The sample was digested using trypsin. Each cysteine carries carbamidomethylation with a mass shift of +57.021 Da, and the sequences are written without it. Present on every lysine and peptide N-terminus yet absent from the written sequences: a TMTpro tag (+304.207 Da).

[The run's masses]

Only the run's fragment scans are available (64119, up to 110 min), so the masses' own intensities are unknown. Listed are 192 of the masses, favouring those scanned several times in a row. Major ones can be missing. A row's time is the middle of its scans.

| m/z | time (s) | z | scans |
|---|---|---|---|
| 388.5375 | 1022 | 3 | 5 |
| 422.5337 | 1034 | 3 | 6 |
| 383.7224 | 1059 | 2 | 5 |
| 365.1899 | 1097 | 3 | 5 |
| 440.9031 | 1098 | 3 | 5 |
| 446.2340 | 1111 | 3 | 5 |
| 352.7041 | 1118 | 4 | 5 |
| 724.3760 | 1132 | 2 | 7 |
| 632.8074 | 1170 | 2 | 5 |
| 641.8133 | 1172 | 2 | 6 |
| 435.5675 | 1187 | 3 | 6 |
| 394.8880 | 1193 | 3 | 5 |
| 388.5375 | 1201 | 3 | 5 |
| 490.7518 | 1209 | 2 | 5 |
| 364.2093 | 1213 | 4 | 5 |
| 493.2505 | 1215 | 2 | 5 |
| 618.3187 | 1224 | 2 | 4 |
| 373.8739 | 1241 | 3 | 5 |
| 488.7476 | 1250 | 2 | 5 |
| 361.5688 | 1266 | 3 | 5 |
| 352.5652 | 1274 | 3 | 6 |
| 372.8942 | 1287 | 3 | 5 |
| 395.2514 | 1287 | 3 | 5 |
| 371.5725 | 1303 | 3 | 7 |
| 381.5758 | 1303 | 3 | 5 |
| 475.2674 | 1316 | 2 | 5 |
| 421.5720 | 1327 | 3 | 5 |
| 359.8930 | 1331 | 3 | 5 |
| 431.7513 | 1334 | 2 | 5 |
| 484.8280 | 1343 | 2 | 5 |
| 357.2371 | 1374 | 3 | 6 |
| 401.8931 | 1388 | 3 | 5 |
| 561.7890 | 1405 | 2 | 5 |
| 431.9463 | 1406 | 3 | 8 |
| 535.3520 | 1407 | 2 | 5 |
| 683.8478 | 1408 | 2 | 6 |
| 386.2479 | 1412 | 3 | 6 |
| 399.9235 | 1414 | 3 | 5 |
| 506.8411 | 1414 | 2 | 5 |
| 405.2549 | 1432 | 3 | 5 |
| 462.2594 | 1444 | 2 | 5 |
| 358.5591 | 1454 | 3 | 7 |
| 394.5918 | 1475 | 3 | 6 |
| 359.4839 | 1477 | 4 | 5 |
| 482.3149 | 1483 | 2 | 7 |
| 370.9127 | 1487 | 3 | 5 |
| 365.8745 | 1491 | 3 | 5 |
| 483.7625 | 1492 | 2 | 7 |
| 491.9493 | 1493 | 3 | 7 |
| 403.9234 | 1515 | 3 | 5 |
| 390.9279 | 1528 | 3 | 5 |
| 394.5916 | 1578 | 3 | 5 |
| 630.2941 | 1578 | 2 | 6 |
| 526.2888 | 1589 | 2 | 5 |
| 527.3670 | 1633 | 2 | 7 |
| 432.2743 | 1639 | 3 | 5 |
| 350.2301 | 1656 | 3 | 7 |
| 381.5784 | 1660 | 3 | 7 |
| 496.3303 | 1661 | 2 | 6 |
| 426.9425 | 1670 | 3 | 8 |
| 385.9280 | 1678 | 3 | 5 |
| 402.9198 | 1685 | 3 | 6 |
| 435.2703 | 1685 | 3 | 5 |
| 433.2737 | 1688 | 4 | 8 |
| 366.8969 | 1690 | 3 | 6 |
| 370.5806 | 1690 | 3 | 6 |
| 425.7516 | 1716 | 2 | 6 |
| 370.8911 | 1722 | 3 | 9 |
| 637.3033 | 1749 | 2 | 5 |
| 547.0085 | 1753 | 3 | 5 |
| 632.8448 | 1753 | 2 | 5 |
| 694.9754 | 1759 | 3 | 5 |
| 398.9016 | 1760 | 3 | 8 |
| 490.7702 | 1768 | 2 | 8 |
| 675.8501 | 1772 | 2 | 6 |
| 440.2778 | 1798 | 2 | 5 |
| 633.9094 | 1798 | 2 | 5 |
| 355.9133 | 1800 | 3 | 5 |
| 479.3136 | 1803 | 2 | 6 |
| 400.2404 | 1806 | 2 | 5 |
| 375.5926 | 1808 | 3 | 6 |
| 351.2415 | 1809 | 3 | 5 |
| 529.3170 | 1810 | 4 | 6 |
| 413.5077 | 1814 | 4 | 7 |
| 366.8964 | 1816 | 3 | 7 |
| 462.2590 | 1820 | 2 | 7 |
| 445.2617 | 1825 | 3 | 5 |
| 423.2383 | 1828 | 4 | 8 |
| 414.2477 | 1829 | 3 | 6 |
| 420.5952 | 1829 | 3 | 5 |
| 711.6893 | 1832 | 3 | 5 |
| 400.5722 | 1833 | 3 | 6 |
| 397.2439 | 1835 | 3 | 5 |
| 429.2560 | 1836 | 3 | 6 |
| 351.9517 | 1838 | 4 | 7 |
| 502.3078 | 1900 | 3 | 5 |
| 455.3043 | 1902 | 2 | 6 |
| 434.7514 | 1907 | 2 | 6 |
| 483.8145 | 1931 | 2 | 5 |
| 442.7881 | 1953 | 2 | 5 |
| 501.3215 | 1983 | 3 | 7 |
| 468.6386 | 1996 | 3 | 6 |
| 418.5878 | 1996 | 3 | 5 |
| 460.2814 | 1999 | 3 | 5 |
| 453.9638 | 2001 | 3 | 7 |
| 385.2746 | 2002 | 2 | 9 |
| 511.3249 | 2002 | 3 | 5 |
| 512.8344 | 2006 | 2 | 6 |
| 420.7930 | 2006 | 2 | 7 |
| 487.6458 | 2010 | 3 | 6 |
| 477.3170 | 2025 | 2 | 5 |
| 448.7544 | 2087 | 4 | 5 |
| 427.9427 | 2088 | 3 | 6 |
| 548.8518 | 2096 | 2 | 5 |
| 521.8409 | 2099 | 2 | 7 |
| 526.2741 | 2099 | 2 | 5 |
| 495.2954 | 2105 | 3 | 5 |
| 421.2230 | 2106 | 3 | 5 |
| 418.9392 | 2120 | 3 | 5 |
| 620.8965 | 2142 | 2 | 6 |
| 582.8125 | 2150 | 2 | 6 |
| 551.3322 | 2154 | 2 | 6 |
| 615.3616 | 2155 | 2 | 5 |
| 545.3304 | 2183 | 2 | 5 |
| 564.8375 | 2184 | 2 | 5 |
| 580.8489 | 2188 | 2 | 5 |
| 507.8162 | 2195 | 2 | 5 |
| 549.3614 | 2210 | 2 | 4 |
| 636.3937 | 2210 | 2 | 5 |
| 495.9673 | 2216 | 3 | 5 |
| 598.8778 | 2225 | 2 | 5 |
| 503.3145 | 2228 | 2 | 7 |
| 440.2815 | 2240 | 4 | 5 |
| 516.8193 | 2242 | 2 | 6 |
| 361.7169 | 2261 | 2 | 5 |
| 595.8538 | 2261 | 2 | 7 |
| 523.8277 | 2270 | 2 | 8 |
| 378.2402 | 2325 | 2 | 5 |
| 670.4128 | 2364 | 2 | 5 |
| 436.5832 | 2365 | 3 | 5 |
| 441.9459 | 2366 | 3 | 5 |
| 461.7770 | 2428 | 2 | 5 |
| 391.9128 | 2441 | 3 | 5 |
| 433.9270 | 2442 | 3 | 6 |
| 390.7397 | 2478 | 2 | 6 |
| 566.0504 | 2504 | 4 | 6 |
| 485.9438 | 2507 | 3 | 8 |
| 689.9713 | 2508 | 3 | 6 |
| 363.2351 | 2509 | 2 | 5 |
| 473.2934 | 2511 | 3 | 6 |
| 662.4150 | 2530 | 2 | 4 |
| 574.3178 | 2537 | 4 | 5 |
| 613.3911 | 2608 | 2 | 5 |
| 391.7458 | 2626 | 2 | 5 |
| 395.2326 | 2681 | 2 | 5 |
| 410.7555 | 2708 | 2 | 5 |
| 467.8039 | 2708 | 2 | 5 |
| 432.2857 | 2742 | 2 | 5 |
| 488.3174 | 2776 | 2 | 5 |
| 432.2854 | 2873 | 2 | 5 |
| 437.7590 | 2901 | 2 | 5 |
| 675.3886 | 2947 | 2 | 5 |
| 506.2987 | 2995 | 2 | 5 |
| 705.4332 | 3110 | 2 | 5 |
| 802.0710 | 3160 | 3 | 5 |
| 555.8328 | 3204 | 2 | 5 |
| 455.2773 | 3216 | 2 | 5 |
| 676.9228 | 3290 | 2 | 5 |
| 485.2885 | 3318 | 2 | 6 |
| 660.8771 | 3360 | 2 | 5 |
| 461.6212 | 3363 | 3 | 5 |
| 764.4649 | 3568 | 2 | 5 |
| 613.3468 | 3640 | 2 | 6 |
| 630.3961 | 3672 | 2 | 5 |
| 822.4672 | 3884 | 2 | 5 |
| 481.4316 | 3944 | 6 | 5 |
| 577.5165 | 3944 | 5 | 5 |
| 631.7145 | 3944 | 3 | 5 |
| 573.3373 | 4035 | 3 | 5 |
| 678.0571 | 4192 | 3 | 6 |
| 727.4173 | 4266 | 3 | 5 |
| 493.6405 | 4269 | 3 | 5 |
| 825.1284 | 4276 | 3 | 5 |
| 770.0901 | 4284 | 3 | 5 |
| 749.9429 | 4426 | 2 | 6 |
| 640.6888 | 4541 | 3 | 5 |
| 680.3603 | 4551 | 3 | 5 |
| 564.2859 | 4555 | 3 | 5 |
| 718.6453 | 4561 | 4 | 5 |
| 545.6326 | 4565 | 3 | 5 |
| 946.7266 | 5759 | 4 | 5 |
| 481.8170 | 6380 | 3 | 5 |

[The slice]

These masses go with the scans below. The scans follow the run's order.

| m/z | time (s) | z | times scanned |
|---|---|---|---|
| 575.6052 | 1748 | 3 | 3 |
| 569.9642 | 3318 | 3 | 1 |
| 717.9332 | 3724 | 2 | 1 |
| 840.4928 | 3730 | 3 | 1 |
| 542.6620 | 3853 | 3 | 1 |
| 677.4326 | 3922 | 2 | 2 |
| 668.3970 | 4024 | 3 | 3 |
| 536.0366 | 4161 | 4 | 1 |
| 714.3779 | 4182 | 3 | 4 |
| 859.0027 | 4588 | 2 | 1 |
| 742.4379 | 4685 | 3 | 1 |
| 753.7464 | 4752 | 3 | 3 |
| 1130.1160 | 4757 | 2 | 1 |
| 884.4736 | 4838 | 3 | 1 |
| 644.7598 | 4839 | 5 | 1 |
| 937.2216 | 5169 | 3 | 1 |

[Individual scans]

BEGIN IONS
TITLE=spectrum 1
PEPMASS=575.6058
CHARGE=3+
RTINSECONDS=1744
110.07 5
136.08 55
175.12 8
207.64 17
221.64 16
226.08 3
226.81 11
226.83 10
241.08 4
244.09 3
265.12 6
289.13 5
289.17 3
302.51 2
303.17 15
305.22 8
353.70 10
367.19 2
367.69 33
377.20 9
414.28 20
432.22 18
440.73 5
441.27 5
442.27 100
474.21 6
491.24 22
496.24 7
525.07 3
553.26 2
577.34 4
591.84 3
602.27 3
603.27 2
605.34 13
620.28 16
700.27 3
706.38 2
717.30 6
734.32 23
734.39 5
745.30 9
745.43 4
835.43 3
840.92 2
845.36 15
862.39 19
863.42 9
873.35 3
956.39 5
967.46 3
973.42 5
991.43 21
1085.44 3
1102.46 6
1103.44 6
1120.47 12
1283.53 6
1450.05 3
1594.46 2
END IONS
Ion assignments:
| m/z | ion |
|---|---|
| 175.12 | y1 |
| 377.20 | y3 |
| 491.24 | y4 |
| 620.28 | y5 |
| 862.39 | y7 |
| 991.43 | y8 |
| 1120.47 | y9 |
| 1283.53 | y10 |
| 442.27 | b1 |
| 221.64 | b1(2+) |
| 605.34 | b2 |
| 303.17 | b2(2+) |
| 367.69 | b3(2+) |
| 863.42 | b4 |
| 432.22 | b4(2+) |
| 496.24 | b5(2+) |
| 553.26 | b6(2+) |
| 289.13 | y2-17 |
| 474.21 | y4-17 |
| 602.27 | y5-18 |
| 717.30 | y6-17 |
| 845.36 | y7-17 |
| 973.42 | y8-18 |
| 1102.46 | y9-18 |
| 1103.44 | y9-17 |
| 414.28 | a1 |
| 577.34 | a2 |
| 706.38 | a3 |
| 835.43 | a4 |
| 226.08 | NE-18 internal |
| 244.09 | NE internal |
| 110.07 | Imm-H |
| 136.08 | Imm-Y |
| 305.22 | tag ion |
Top candidate: HYEEQNENAMR
ID confidence: very high

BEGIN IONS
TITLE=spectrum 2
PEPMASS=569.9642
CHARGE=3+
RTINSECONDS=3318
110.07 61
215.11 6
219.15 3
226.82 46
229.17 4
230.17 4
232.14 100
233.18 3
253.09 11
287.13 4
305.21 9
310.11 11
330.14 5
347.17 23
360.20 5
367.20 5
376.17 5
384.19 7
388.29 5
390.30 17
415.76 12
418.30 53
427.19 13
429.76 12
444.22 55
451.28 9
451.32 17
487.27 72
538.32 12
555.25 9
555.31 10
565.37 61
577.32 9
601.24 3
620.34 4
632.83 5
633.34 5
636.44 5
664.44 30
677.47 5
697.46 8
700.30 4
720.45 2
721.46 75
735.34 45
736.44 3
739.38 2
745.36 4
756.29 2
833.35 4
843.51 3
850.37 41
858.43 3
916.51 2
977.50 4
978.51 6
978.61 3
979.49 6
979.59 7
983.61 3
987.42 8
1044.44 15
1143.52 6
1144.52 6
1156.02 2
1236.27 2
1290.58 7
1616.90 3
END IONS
Ion assignments:
| m/z | ion |
|---|---|
| 232.14 | y2 |
| 347.17 | y3 |
| 444.22 | y4 |
| 735.34 | y6 |
| 850.37 | y7 |
| 987.42 | y8 |
| 1044.44 | y9 |
| 1143.52 | y10 |
| 1290.58 | y11 |
| 418.30 | b1 |
| 565.37 | b2 |
| 664.44 | b3 |
| 721.46 | b4 |
| 429.76 | b5(2+) |
| 487.27 | b6(2+) |
| 632.83 | b8(2+) |
| 215.11 | y2-17 |
| 330.14 | y3-17 |
| 427.19 | y4-17 |
| 555.25 | y5-17 |
| 833.35 | y7-17 |
| 390.30 | a1 |
| 636.44 | a3 |
| 253.09 | HD internal |
| 310.11 | GHD internal |
| 110.07 | Imm-H |
| 305.21 | tag ion |
| 633.34 | b8(2+) isotope |
| 1144.52 | y10 isotope |
Top candidate: IFVGHDYQPN(+0.98)GR
ID confidence: very high

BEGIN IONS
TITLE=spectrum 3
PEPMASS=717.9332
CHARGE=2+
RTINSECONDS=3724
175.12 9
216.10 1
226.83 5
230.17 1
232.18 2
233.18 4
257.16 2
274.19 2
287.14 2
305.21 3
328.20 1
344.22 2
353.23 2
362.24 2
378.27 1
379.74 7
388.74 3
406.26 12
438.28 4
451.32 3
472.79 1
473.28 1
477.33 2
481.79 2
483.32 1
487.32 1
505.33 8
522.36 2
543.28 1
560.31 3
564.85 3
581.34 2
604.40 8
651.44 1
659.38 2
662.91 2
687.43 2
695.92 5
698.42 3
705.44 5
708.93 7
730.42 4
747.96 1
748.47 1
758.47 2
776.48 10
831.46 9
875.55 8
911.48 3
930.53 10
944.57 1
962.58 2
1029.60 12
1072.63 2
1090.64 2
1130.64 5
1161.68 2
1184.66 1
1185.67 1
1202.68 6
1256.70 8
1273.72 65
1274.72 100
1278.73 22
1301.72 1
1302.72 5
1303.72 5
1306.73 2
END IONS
Ion assignments:
| m/z | ion |
|---|---|
| 175.12 | y1 |
| 274.19 | y2 |
| 473.28 | y4 |
| 560.31 | y5 |
| 659.38 | y6 |
| 730.42 | y7 |
| 831.46 | y8 |
| 930.53 | y9 |
| 1029.60 | y10 |
| 406.26 | b1 |
| 505.33 | b2 |
| 604.40 | b3 |
| 705.44 | b4 |
| 776.48 | b5 |
| 875.55 | b6 |
| 962.58 | b7 |
| 1090.64 | b8 |
| 1161.68 | b9 |
| 257.16 | y2-17 |
| 328.20 | y3-17 |
| 543.28 | y5-17 |
| 487.32 | b2-18 |
| 687.43 | b4-18 |
| 758.47 | b5-18 |
| 944.57 | b7-18 |
| 1072.63 | b8-18 |
| 378.27 | a1 |
| 477.33 | a2 |
| 708.93 | p-18(2+) |
| 287.14 | SQA internal |
| 305.21 | tag ion |
Top candidate: TVVTAVSQAVR
ID confidence: very high

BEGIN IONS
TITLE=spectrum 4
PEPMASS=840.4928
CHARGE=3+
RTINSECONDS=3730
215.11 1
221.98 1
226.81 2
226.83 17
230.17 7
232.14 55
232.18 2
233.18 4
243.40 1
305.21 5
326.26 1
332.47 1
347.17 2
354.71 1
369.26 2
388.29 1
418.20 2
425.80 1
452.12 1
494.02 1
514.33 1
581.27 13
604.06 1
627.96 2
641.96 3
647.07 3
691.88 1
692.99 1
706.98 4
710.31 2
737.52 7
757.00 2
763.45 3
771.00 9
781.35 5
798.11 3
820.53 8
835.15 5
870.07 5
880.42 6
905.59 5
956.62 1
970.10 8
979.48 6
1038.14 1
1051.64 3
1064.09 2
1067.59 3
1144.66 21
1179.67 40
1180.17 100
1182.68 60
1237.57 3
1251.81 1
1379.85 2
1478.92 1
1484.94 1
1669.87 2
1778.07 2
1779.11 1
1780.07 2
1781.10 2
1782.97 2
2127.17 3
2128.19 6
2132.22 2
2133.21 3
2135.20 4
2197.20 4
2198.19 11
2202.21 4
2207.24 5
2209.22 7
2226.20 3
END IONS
Ion assignments:
| m/z | ion |
|---|---|
| 232.14 | y2 |
| 347.17 | y3 |
| 418.20 | y4 |
| 581.27 | y5 |
| 710.31 | y6 |
| 781.35 | y7 |
| 880.42 | y8 |
| 979.48 | y9 |
| 1237.57 | y11 |
| 1669.87 | y12 |
| 1782.97 | y13 |
| 737.52 | b1 |
| 369.26 | b1(2+) |
| 425.80 | b2(2+) |
| 641.96 | b3(2+) |
| 771.00 | b5(2+) |
| 820.53 | b6(2+) |
| 870.07 | b7(2+) |
| 905.59 | b8(2+) |
| 970.10 | b9(2+) |
| 1051.64 | b10(2+) |
| 1144.66 | b12(2+) |
| 215.11 | y2-17 |
| 305.21 | tag ion |
Top candidate: KLKEEVVAEYADGR
ID confidence: very high

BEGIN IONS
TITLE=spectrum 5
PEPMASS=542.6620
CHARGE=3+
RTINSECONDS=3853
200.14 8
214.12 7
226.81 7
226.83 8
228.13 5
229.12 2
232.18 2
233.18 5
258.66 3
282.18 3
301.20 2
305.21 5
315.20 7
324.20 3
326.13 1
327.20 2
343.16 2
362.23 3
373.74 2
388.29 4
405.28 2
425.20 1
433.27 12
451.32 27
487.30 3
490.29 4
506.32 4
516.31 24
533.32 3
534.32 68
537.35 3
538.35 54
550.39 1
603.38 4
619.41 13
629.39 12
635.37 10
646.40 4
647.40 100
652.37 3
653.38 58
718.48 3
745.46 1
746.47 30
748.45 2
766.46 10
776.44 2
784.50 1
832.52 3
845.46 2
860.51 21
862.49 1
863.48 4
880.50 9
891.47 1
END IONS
Ion assignments:
| m/z | ion |
|---|---|
| 451.32 | y1 |
| 538.35 | y2 |
| 653.38 | y3 |
| 766.46 | y4 |
| 880.50 | y5 |
| 490.29 | y6(2+) |
| 362.23 | b1 |
| 433.27 | b2 |
| 534.32 | b3 |
| 647.40 | b4 |
| 746.47 | b5 |
| 860.51 | b6 |
| 635.37 | y3-18 |
| 748.45 | y4-18 |
| 862.49 | y5-18 |
| 863.48 | y5-17 |
| 516.31 | b3-18 |
| 629.39 | b4-18 |
| 405.28 | a2 |
| 506.32 | a3 |
| 619.41 | a4 |
| 718.48 | a5 |
| 832.52 | a6 |
| 200.14 | NL-28 internal |
| 214.12 | VN internal |
| 228.13 | NL internal |
| 229.12 | LD internal |
| 327.20 | LVN internal |
| 343.16 | NLD internal |
| 305.21 | tag ion |
Top candidate: GATLVNLDSK
ID confidence: very high

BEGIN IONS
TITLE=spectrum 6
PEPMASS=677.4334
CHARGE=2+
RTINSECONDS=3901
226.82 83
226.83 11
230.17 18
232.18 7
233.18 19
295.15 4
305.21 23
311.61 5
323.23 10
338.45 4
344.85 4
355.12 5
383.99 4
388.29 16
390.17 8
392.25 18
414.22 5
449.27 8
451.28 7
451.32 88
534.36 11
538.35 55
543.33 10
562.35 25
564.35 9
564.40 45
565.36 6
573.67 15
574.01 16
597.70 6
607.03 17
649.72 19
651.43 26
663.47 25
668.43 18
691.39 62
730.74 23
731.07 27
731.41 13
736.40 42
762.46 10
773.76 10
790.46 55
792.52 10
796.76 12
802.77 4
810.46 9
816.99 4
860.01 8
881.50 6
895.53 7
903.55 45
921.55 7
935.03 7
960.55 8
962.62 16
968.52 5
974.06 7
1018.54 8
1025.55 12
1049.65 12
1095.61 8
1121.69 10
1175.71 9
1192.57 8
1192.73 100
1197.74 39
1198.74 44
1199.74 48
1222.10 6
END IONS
Ion assignments:
| m/z | ion |
|---|---|
| 451.32 | y1 |
| 564.40 | y2 |
| 663.47 | y3 |
| 792.52 | y4 |
| 962.62 | y6 |
| 392.25 | b1 |
| 449.27 | b2 |
| 562.35 | b3 |
| 691.39 | b4 |
| 790.46 | b5 |
| 903.55 | b6 |
| 534.36 | a3 |
| 762.46 | a5 |
| 668.43 | p-18(2+) |
| 305.21 | tag ion |
Top candidate: SGLEVLK
ID confidence: very high

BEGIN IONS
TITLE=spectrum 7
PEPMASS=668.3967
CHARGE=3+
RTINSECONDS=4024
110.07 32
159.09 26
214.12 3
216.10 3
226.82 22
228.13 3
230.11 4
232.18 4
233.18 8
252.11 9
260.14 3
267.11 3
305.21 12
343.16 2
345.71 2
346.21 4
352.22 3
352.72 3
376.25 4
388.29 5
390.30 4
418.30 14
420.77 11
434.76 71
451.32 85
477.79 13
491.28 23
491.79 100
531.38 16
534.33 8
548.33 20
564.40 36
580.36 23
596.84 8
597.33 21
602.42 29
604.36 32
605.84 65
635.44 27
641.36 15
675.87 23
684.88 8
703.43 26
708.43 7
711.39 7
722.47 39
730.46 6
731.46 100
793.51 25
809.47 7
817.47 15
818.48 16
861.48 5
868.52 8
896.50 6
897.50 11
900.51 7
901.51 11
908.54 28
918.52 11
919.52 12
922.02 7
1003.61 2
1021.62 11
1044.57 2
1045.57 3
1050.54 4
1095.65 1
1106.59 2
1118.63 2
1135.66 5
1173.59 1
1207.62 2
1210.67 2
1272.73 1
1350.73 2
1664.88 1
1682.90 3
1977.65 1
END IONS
Ion assignments:
| m/z | ion |
|---|---|
| 451.32 | y1 |
| 564.40 | y2 |
| 635.44 | y3 |
| 722.47 | y4 |
| 793.51 | y5 |
| 908.54 | y6 |
| 1021.62 | y7 |
| 1135.66 | y8 |
| 1272.73 | y9 |
| 418.30 | b1 |
| 531.38 | b2 |
| 602.42 | b3 |
| 731.46 | b4 |
| 868.52 | b5 |
| 434.76 | b5(2+) |
| 491.79 | b6(2+) |
| 1095.65 | b7 |
| 548.33 | b7(2+) |
| 1210.67 | b8 |
| 605.84 | b8(2+) |
| 641.36 | b9(2+) |
| 684.88 | b10(2+) |
| 1003.61 | y7-18 |
| 1118.63 | y8-17 |
| 596.84 | b8-18(2+) |
| 597.33 | b8-17(2+) |
| 1350.73 | b10-18 |
| 675.87 | b10-18(2+) |
| 711.39 | b11-18(2+) |
| 390.30 | a1 |
| 228.13 | NL internal |
| 230.11 | ASA internal |
| 252.11 | HN internal |
| 267.11 | EH internal |
| 343.16 | NLD internal |
| 110.07 | Imm-H |
| 305.21 | tag ion |
Top candidate: LLAEHNLDASAIK
ID confidence: very high
Apparently also in the isolation window: ADLVNTWSTQEK, charge 3, m/z 667.37; its peaks: b2 491.28, y2 580.36, b3 604.36, b4 703.43, y4 809.47, b5 817.47, y5 896.50, b6 918.52

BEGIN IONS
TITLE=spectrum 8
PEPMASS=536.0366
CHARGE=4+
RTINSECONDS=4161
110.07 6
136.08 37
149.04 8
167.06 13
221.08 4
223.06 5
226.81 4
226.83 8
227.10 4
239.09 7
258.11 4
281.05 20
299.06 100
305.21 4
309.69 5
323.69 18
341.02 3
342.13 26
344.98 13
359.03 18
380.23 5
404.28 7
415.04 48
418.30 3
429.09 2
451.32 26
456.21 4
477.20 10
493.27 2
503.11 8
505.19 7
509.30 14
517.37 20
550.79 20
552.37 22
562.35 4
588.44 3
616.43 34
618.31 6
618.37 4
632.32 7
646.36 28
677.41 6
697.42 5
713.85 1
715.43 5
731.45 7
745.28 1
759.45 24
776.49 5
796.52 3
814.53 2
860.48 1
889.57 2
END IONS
Ion assignments:
| m/z | ion |
|---|---|
| 451.32 | y1 |
| 552.37 | y2 |
| 715.43 | y3 |
| 509.30 | b2 |
| 646.36 | b3 |
| 323.69 | b3(2+) |
| 759.45 | b4 |
| 380.23 | b4(2+) |
| 493.27 | b6(2+) |
| 550.79 | b7(2+) |
| 632.32 | b8(2+) |
| 713.85 | b9(2+) |
| 697.42 | y3-18 |
| 860.48 | y4-18 |
| 618.37 | a3 |
| 731.45 | a4 |
| 342.13 | PED internal |
| 505.19 | PEDY internal |
| 110.07 | Imm-H |
| 136.08 | Imm-Y |
| 305.21 | tag ion |
Top candidate: GFHIPEDYYYTK
ID confidence: very high

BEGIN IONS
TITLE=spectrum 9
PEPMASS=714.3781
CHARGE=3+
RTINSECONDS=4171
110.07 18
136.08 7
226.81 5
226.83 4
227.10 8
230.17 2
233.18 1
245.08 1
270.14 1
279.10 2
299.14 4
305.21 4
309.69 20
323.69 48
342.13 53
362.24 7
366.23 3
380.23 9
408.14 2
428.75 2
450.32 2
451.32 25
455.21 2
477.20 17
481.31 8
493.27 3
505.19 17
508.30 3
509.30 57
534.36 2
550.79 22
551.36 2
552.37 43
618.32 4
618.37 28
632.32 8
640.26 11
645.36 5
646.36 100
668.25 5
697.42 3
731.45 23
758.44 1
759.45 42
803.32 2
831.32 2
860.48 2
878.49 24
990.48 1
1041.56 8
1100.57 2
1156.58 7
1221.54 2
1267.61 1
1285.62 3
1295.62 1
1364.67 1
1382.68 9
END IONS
Same neutral mass as scan 8, in a different charge state and at about the same time. Shared peaks include that scan's b3(2+), b4, b4(2+), b6(2+), b7(2+), b8(2+), y1 and y2.
Ion assignments:
| m/z | ion |
|---|---|
| 451.32 | y1 |
| 552.37 | y2 |
| 878.49 | y4 |
| 1041.56 | y5 |
| 1156.58 | y6 |
| 1285.62 | y7 |
| 1382.68 | y8 |
| 362.24 | b1 |
| 509.30 | b2 |
| 646.36 | b3 |
| 323.69 | b3(2+) |
| 759.45 | b4 |
| 380.23 | b4(2+) |
| 428.75 | b5(2+) |
| 493.27 | b6(2+) |
| 1100.57 | b7 |
| 550.79 | b7(2+) |
| 632.32 | b8(2+) |
| 534.36 | y2-18 |
| 697.42 | y3-18 |
| 860.48 | y4-18 |
| 1267.61 | y7-18 |
| 1364.67 | y8-18 |
| 481.31 | a2 |
| 618.37 | a3 |
| 731.45 | a4 |
| 227.10 | PE internal |
| 245.08 | ED internal |
| 279.10 | DY internal |
| 342.13 | PED internal |
| 408.14 | EDY internal |
| 455.21 | IPED internal |
| 505.19 | PEDY internal |
| 668.25 | PEDYY internal |
| 831.32 | PEDYYY internal |
| 110.07 | Imm-H |
| 136.08 | Imm-Y |
| 305.21 | tag ion |
Top candidate: GFHIPEDYYYTK
ID confidence: very high

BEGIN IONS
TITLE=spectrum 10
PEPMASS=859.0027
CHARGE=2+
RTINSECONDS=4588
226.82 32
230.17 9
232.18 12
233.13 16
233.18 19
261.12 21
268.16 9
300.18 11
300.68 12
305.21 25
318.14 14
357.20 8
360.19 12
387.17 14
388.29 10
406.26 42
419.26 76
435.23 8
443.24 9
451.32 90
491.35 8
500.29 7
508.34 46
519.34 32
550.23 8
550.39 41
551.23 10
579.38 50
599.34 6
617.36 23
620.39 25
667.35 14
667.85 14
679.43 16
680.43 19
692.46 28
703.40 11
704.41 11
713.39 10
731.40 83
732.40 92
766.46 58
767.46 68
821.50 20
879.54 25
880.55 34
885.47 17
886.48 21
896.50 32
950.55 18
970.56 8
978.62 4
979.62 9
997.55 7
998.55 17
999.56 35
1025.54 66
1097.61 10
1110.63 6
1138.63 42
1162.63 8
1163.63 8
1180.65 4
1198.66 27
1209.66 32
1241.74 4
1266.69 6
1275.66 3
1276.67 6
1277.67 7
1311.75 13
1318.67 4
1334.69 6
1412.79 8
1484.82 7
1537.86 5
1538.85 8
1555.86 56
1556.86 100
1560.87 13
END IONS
Ion assignments:
| m/z | ion |
|---|---|
| 451.32 | y1 |
| 508.34 | y2 |
| 579.38 | y3 |
| 692.46 | y4 |
| 821.50 | y5 |
| 950.55 | y6 |
| 1097.61 | y7 |
| 1198.66 | y8 |
| 1311.75 | y9 |
| 406.26 | b1 |
| 519.34 | b2 |
| 620.39 | b3 |
| 767.46 | b4 |
| 896.50 | b5 |
| 1025.54 | b6 |
| 1138.63 | b7 |
| 1209.66 | b8 |
| 1266.69 | b9 |
| 1180.65 | y8-18 |
| 491.35 | a2 |
| 997.55 | a6 |
| 1110.63 | a7 |
| 305.21 | tag ion |
Top candidate: TITFEEIAGK
ID confidence: very high

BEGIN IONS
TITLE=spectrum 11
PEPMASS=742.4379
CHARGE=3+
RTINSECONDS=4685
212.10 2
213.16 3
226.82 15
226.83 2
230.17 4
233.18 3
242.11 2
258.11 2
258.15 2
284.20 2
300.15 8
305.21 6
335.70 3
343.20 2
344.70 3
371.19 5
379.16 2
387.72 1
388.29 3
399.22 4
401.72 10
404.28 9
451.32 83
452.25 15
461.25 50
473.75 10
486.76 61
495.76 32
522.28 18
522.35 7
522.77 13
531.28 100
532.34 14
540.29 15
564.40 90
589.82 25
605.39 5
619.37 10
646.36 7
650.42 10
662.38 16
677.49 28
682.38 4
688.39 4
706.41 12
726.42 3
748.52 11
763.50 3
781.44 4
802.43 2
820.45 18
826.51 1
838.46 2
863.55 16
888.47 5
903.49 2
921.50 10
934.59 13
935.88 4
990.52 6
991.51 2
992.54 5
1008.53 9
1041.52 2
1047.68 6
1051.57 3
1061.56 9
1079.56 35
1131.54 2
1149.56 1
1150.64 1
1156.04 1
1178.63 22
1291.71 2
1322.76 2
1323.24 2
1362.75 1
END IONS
Ion assignments:
| m/z | ion |
|---|---|
| 451.32 | y1 |
| 564.40 | y2 |
| 677.49 | y3 |
| 748.52 | y4 |
| 863.55 | y5 |
| 934.59 | y6 |
| 1047.68 | y7 |
| 404.28 | b1 |
| 532.34 | b2 |
| 619.37 | b3 |
| 706.41 | b4 |
| 820.45 | b5 |
| 921.50 | b6 |
| 1008.53 | b7 |
| 1079.56 | b8 |
| 1178.63 | b9 |
| 1291.71 | b10 |
| 1362.75 | b11 |
| 688.39 | b4-18 |
| 802.43 | b5-18 |
| 903.49 | b6-18 |
| 990.52 | b7-18 |
| 991.51 | b7-17 |
| 1061.56 | b8-18 |
| 1051.57 | a8 |
| 1150.64 | a9 |
| 213.16 | VL internal |
| 258.11 | ADA internal |
| 258.15 | SAV internal |
| 284.20 | AVL internal |
| 300.15 | LAD internal |
| 371.19 | LADA internal |
| 399.22 | VLAD internal |
| 305.21 | tag ion |
Top candidate: VQSSNTSAVLADAIIK
ID confidence: very high

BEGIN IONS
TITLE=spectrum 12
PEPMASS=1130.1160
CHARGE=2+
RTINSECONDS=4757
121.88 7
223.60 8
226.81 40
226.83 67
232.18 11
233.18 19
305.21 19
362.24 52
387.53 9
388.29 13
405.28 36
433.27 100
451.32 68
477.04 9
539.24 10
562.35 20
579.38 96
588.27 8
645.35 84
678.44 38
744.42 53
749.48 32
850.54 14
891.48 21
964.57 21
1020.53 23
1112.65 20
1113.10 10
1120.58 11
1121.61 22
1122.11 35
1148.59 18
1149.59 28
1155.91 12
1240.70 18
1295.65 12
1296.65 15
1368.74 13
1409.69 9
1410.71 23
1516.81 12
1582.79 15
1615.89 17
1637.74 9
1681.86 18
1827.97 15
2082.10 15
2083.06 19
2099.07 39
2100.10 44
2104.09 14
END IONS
Ion assignments:
| m/z | ion |
|---|---|
| 451.32 | y1 |
| 579.38 | y2 |
| 678.44 | y3 |
| 749.48 | y4 |
| 850.54 | y5 |
| 964.57 | y6 |
| 1368.74 | y9 |
| 362.24 | b1 |
| 433.27 | b2 |
| 645.35 | b4 |
| 744.42 | b5 |
| 891.48 | b6 |
| 1020.53 | b7 |
| 1148.59 | b8 |
| 1295.65 | b9 |
| 1409.69 | b10 |
| 562.35 | y2-17 |
| 405.28 | a2 |
| 1121.61 | p-17(2+) |
| 588.27 | PDVFE internal |
| 305.21 | tag ion |
| 1122.11 | p-17(2+) isotope |
| 1296.65 | b9 isotope |
Top candidate: GAPDVFEQFNTAVQK
ID confidence: very high

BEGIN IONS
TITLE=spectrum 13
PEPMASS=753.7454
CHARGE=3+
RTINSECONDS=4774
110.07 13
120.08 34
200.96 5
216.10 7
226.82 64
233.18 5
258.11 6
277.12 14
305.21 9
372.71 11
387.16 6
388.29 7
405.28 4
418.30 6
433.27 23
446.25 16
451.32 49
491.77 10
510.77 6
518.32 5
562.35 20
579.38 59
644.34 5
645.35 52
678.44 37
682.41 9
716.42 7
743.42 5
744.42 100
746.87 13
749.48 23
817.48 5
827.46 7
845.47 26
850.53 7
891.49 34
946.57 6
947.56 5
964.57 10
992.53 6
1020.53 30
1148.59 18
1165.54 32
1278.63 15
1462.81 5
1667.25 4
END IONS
Same neutral mass as scan 12, at another charge and at about the same time. The peaks in common include scan 12's b7, b8, y1, y2, y3, y4, y5 and y6.
Ion assignments:
| m/z | ion |
|---|---|
| 451.32 | y1 |
| 579.38 | y2 |
| 678.44 | y3 |
| 749.48 | y4 |
| 850.53 | y5 |
| 964.57 | y6 |
| 433.27 | b2 |
| 645.35 | b4 |
| 744.42 | b5 |
| 891.49 | b6 |
| 1020.53 | b7 |
| 1148.59 | b8 |
| 562.35 | y2-17 |
| 946.57 | y6-18 |
| 1278.63 | b9-17 |
| 405.28 | a2 |
| 716.42 | a5 |
| 992.53 | a7 |
| 216.10 | NT internal |
| 258.11 | EQ internal |
| 277.12 | FE internal |
| 120.08 | Imm-F |
| 305.21 | tag ion |
Top candidate: GAPDVFEQFNTAVQK
ID confidence: very high

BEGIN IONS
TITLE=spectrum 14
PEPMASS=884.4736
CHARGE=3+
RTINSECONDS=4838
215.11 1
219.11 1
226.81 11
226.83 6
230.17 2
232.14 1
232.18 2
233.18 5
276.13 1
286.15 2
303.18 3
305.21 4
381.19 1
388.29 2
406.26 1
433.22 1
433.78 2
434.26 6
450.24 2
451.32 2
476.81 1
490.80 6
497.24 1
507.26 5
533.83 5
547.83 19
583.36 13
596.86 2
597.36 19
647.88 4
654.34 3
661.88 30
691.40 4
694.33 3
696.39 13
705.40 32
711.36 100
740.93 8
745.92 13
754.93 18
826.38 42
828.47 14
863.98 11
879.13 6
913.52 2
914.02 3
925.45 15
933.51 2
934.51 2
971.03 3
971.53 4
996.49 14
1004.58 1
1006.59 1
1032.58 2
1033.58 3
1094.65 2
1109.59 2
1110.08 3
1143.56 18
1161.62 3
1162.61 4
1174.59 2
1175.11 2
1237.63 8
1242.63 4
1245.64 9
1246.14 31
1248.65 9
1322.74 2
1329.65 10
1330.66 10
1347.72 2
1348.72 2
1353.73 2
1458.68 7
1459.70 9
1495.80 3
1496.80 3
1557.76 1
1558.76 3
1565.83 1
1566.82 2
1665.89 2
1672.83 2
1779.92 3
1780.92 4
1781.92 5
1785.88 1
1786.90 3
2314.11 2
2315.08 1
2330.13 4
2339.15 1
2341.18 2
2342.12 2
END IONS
Ion assignments:
| m/z | ion |
|---|---|
| 232.14 | y2 |
| 303.18 | y3 |
| 450.24 | y4 |
| 507.26 | y5 |
| 654.34 | y6 |
| 711.36 | y7 |
| 434.26 | b1 |
| 433.78 | b2(2+) |
| 490.80 | b3(2+) |
| 1094.65 | b4 |
| 547.83 | b4(2+) |
| 597.36 | b5(2+) |
| 1322.74 | b6 |
| 661.88 | b6(2+) |
| 705.40 | b7(2+) |
| 754.93 | b8(2+) |
| 828.47 | b9(2+) |
| 863.98 | b10(2+) |
| 913.52 | b11(2+) |
| 215.11 | y2-17 |
| 286.15 | y3-17 |
| 433.22 | y4-17 |
| 694.33 | y7-17 |
| 696.39 | b7-18(2+) |
| 745.92 | b8-18(2+) |
| 406.26 | a1 |
| 219.11 | FA internal |
| 276.13 | GFA internal |
| 305.21 | tag ion |
| 914.02 | b11(2+) isotope |
Top candidate: EKNNVESVFAVNGFGFAGR at M+1
ID confidence: high

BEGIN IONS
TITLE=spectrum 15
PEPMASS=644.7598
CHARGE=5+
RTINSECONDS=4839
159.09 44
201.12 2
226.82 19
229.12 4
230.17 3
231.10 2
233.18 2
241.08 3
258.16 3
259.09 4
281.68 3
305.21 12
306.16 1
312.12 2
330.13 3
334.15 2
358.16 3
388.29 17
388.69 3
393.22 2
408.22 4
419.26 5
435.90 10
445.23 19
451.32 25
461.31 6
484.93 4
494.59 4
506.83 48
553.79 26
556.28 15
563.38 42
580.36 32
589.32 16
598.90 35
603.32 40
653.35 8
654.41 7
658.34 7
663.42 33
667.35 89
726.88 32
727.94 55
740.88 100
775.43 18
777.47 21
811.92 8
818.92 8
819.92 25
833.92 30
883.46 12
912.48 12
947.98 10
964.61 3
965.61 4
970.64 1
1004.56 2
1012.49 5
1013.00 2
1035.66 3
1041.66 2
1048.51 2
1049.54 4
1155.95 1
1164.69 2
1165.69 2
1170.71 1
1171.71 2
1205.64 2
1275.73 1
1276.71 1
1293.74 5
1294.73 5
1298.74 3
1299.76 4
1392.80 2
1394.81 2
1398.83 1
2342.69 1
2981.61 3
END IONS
Ion assignments:
| m/z | ion |
|---|---|
| 451.32 | y1 |
| 580.36 | y2 |
| 506.83 | y3(2+) |
| 563.38 | y4(2+) |
| 598.90 | y5(2+) |
| 663.42 | y6(2+) |
| 727.94 | y7(2+) |
| 777.47 | y8(2+) |
| 419.26 | b1 |
| 775.43 | b4 |
| 912.48 | b5 |
| 1049.54 | b6 |
| 553.79 | b7(2+) |
| 1205.64 | b8 |
| 603.32 | b8(2+) |
| 667.35 | b9(2+) |
| 445.23 | b9(3+) |
| 740.88 | b10(2+) |
| 833.92 | b11(2+) |
| 556.28 | b11(3+) |
| 883.46 | b12(2+) |
| 947.98 | b13(2+) |
| 281.68 | y2-18(2+) |
| 654.41 | y6-18(2+) |
| 658.34 | b9-18(2+) |
| 201.12 | VE-28 internal |
| 229.12 | VE internal |
| 231.10 | EE-28 internal |
| 241.08 | EE-18 internal |
| 259.09 | EE internal |
| 306.16 | FW-28 internal |
| 312.12 | EEA-18 internal |
| 330.13 | EEA internal |
| 334.15 | FW internal |
| 358.16 | VEE internal |
| 159.09 | Imm-W |
| 305.21 | tag ion |
Top candidate: NIQDHHGVQFWVEEALKEK
ID confidence: very high

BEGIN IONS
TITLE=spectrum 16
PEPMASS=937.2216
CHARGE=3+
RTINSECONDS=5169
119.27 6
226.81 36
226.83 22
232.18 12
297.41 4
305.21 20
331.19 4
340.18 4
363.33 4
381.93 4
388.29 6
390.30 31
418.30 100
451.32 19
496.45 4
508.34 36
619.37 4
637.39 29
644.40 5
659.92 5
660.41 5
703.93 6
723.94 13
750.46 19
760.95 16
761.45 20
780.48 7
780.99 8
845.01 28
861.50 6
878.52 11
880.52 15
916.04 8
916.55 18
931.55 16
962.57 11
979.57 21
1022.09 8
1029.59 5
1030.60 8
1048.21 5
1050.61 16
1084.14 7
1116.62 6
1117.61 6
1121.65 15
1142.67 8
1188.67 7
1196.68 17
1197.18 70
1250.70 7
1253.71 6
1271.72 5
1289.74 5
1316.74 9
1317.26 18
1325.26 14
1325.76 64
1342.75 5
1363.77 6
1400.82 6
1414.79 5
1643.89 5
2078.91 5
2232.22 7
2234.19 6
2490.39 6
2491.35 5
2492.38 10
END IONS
Ion assignments:
| m/z | ion |
|---|---|
| 451.32 | y1 |
| 508.34 | y2 |
| 637.39 | y3 |
| 750.46 | y4 |
| 878.52 | y5 |
| 979.57 | y6 |
| 1050.61 | y7 |
| 1121.65 | y8 |
| 1250.70 | y9 |
| 1363.77 | y10 |
| 962.57 | y12(2+) |
| 1196.68 | y16(2+) |
| 418.30 | b1 |
| 644.40 | b3 |
| 659.92 | b6(2+) |
| 723.94 | b7(2+) |
| 780.48 | b8(2+) |
| 845.01 | b9(2+) |
| 880.52 | b10(2+) |
| 916.04 | b11(2+) |
| 1030.60 | b13(2+) |
| 619.37 | y3-18 |
| 861.50 | y5-17 |
| 1022.09 | b13-17(2+) |
| 1142.67 | b15-18(2+) |
| 390.30 | a1 |
| 931.55 | p-17(3+) |
| 340.18 | PEL internal |
| 1029.59 | PELEKQ internal |
| 305.21 | tag ion |
| 660.41 | b6(2+) isotope |
| 780.99 | b8(2+) isotope |
Top candidate: IPELEKQLEAATQLEGK
ID confidence: very high

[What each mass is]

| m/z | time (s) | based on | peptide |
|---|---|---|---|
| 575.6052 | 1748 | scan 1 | HYEEQNENAMR |
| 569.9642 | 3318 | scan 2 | IFVGHDYQPN(+0.98)GR |
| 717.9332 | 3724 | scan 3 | TVVTAVSQAVR |
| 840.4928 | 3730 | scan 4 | KLKEEVVAEYADGR |
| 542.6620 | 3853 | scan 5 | GATLVNLDSK |
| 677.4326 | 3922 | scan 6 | SGLEVLK |
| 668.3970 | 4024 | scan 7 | LLAEHNLDASAIK |
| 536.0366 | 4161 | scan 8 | GFHIPEDYYYTK |
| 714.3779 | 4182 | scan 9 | GFHIPEDYYYTK |
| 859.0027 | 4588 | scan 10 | TITFEEIAGK |
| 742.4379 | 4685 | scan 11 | VQSSNTSAVLADAIIK |
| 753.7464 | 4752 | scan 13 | GAPDVFEQFNTAVQK |
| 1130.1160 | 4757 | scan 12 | GAPDVFEQFNTAVQK |
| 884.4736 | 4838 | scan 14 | EKNNVESVFAVNGFGFAGR at M+1 |
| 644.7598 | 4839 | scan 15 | NIQDHHGVQFWVEEALKEK |
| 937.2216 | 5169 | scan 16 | IPELEKQLEAATQLEGK |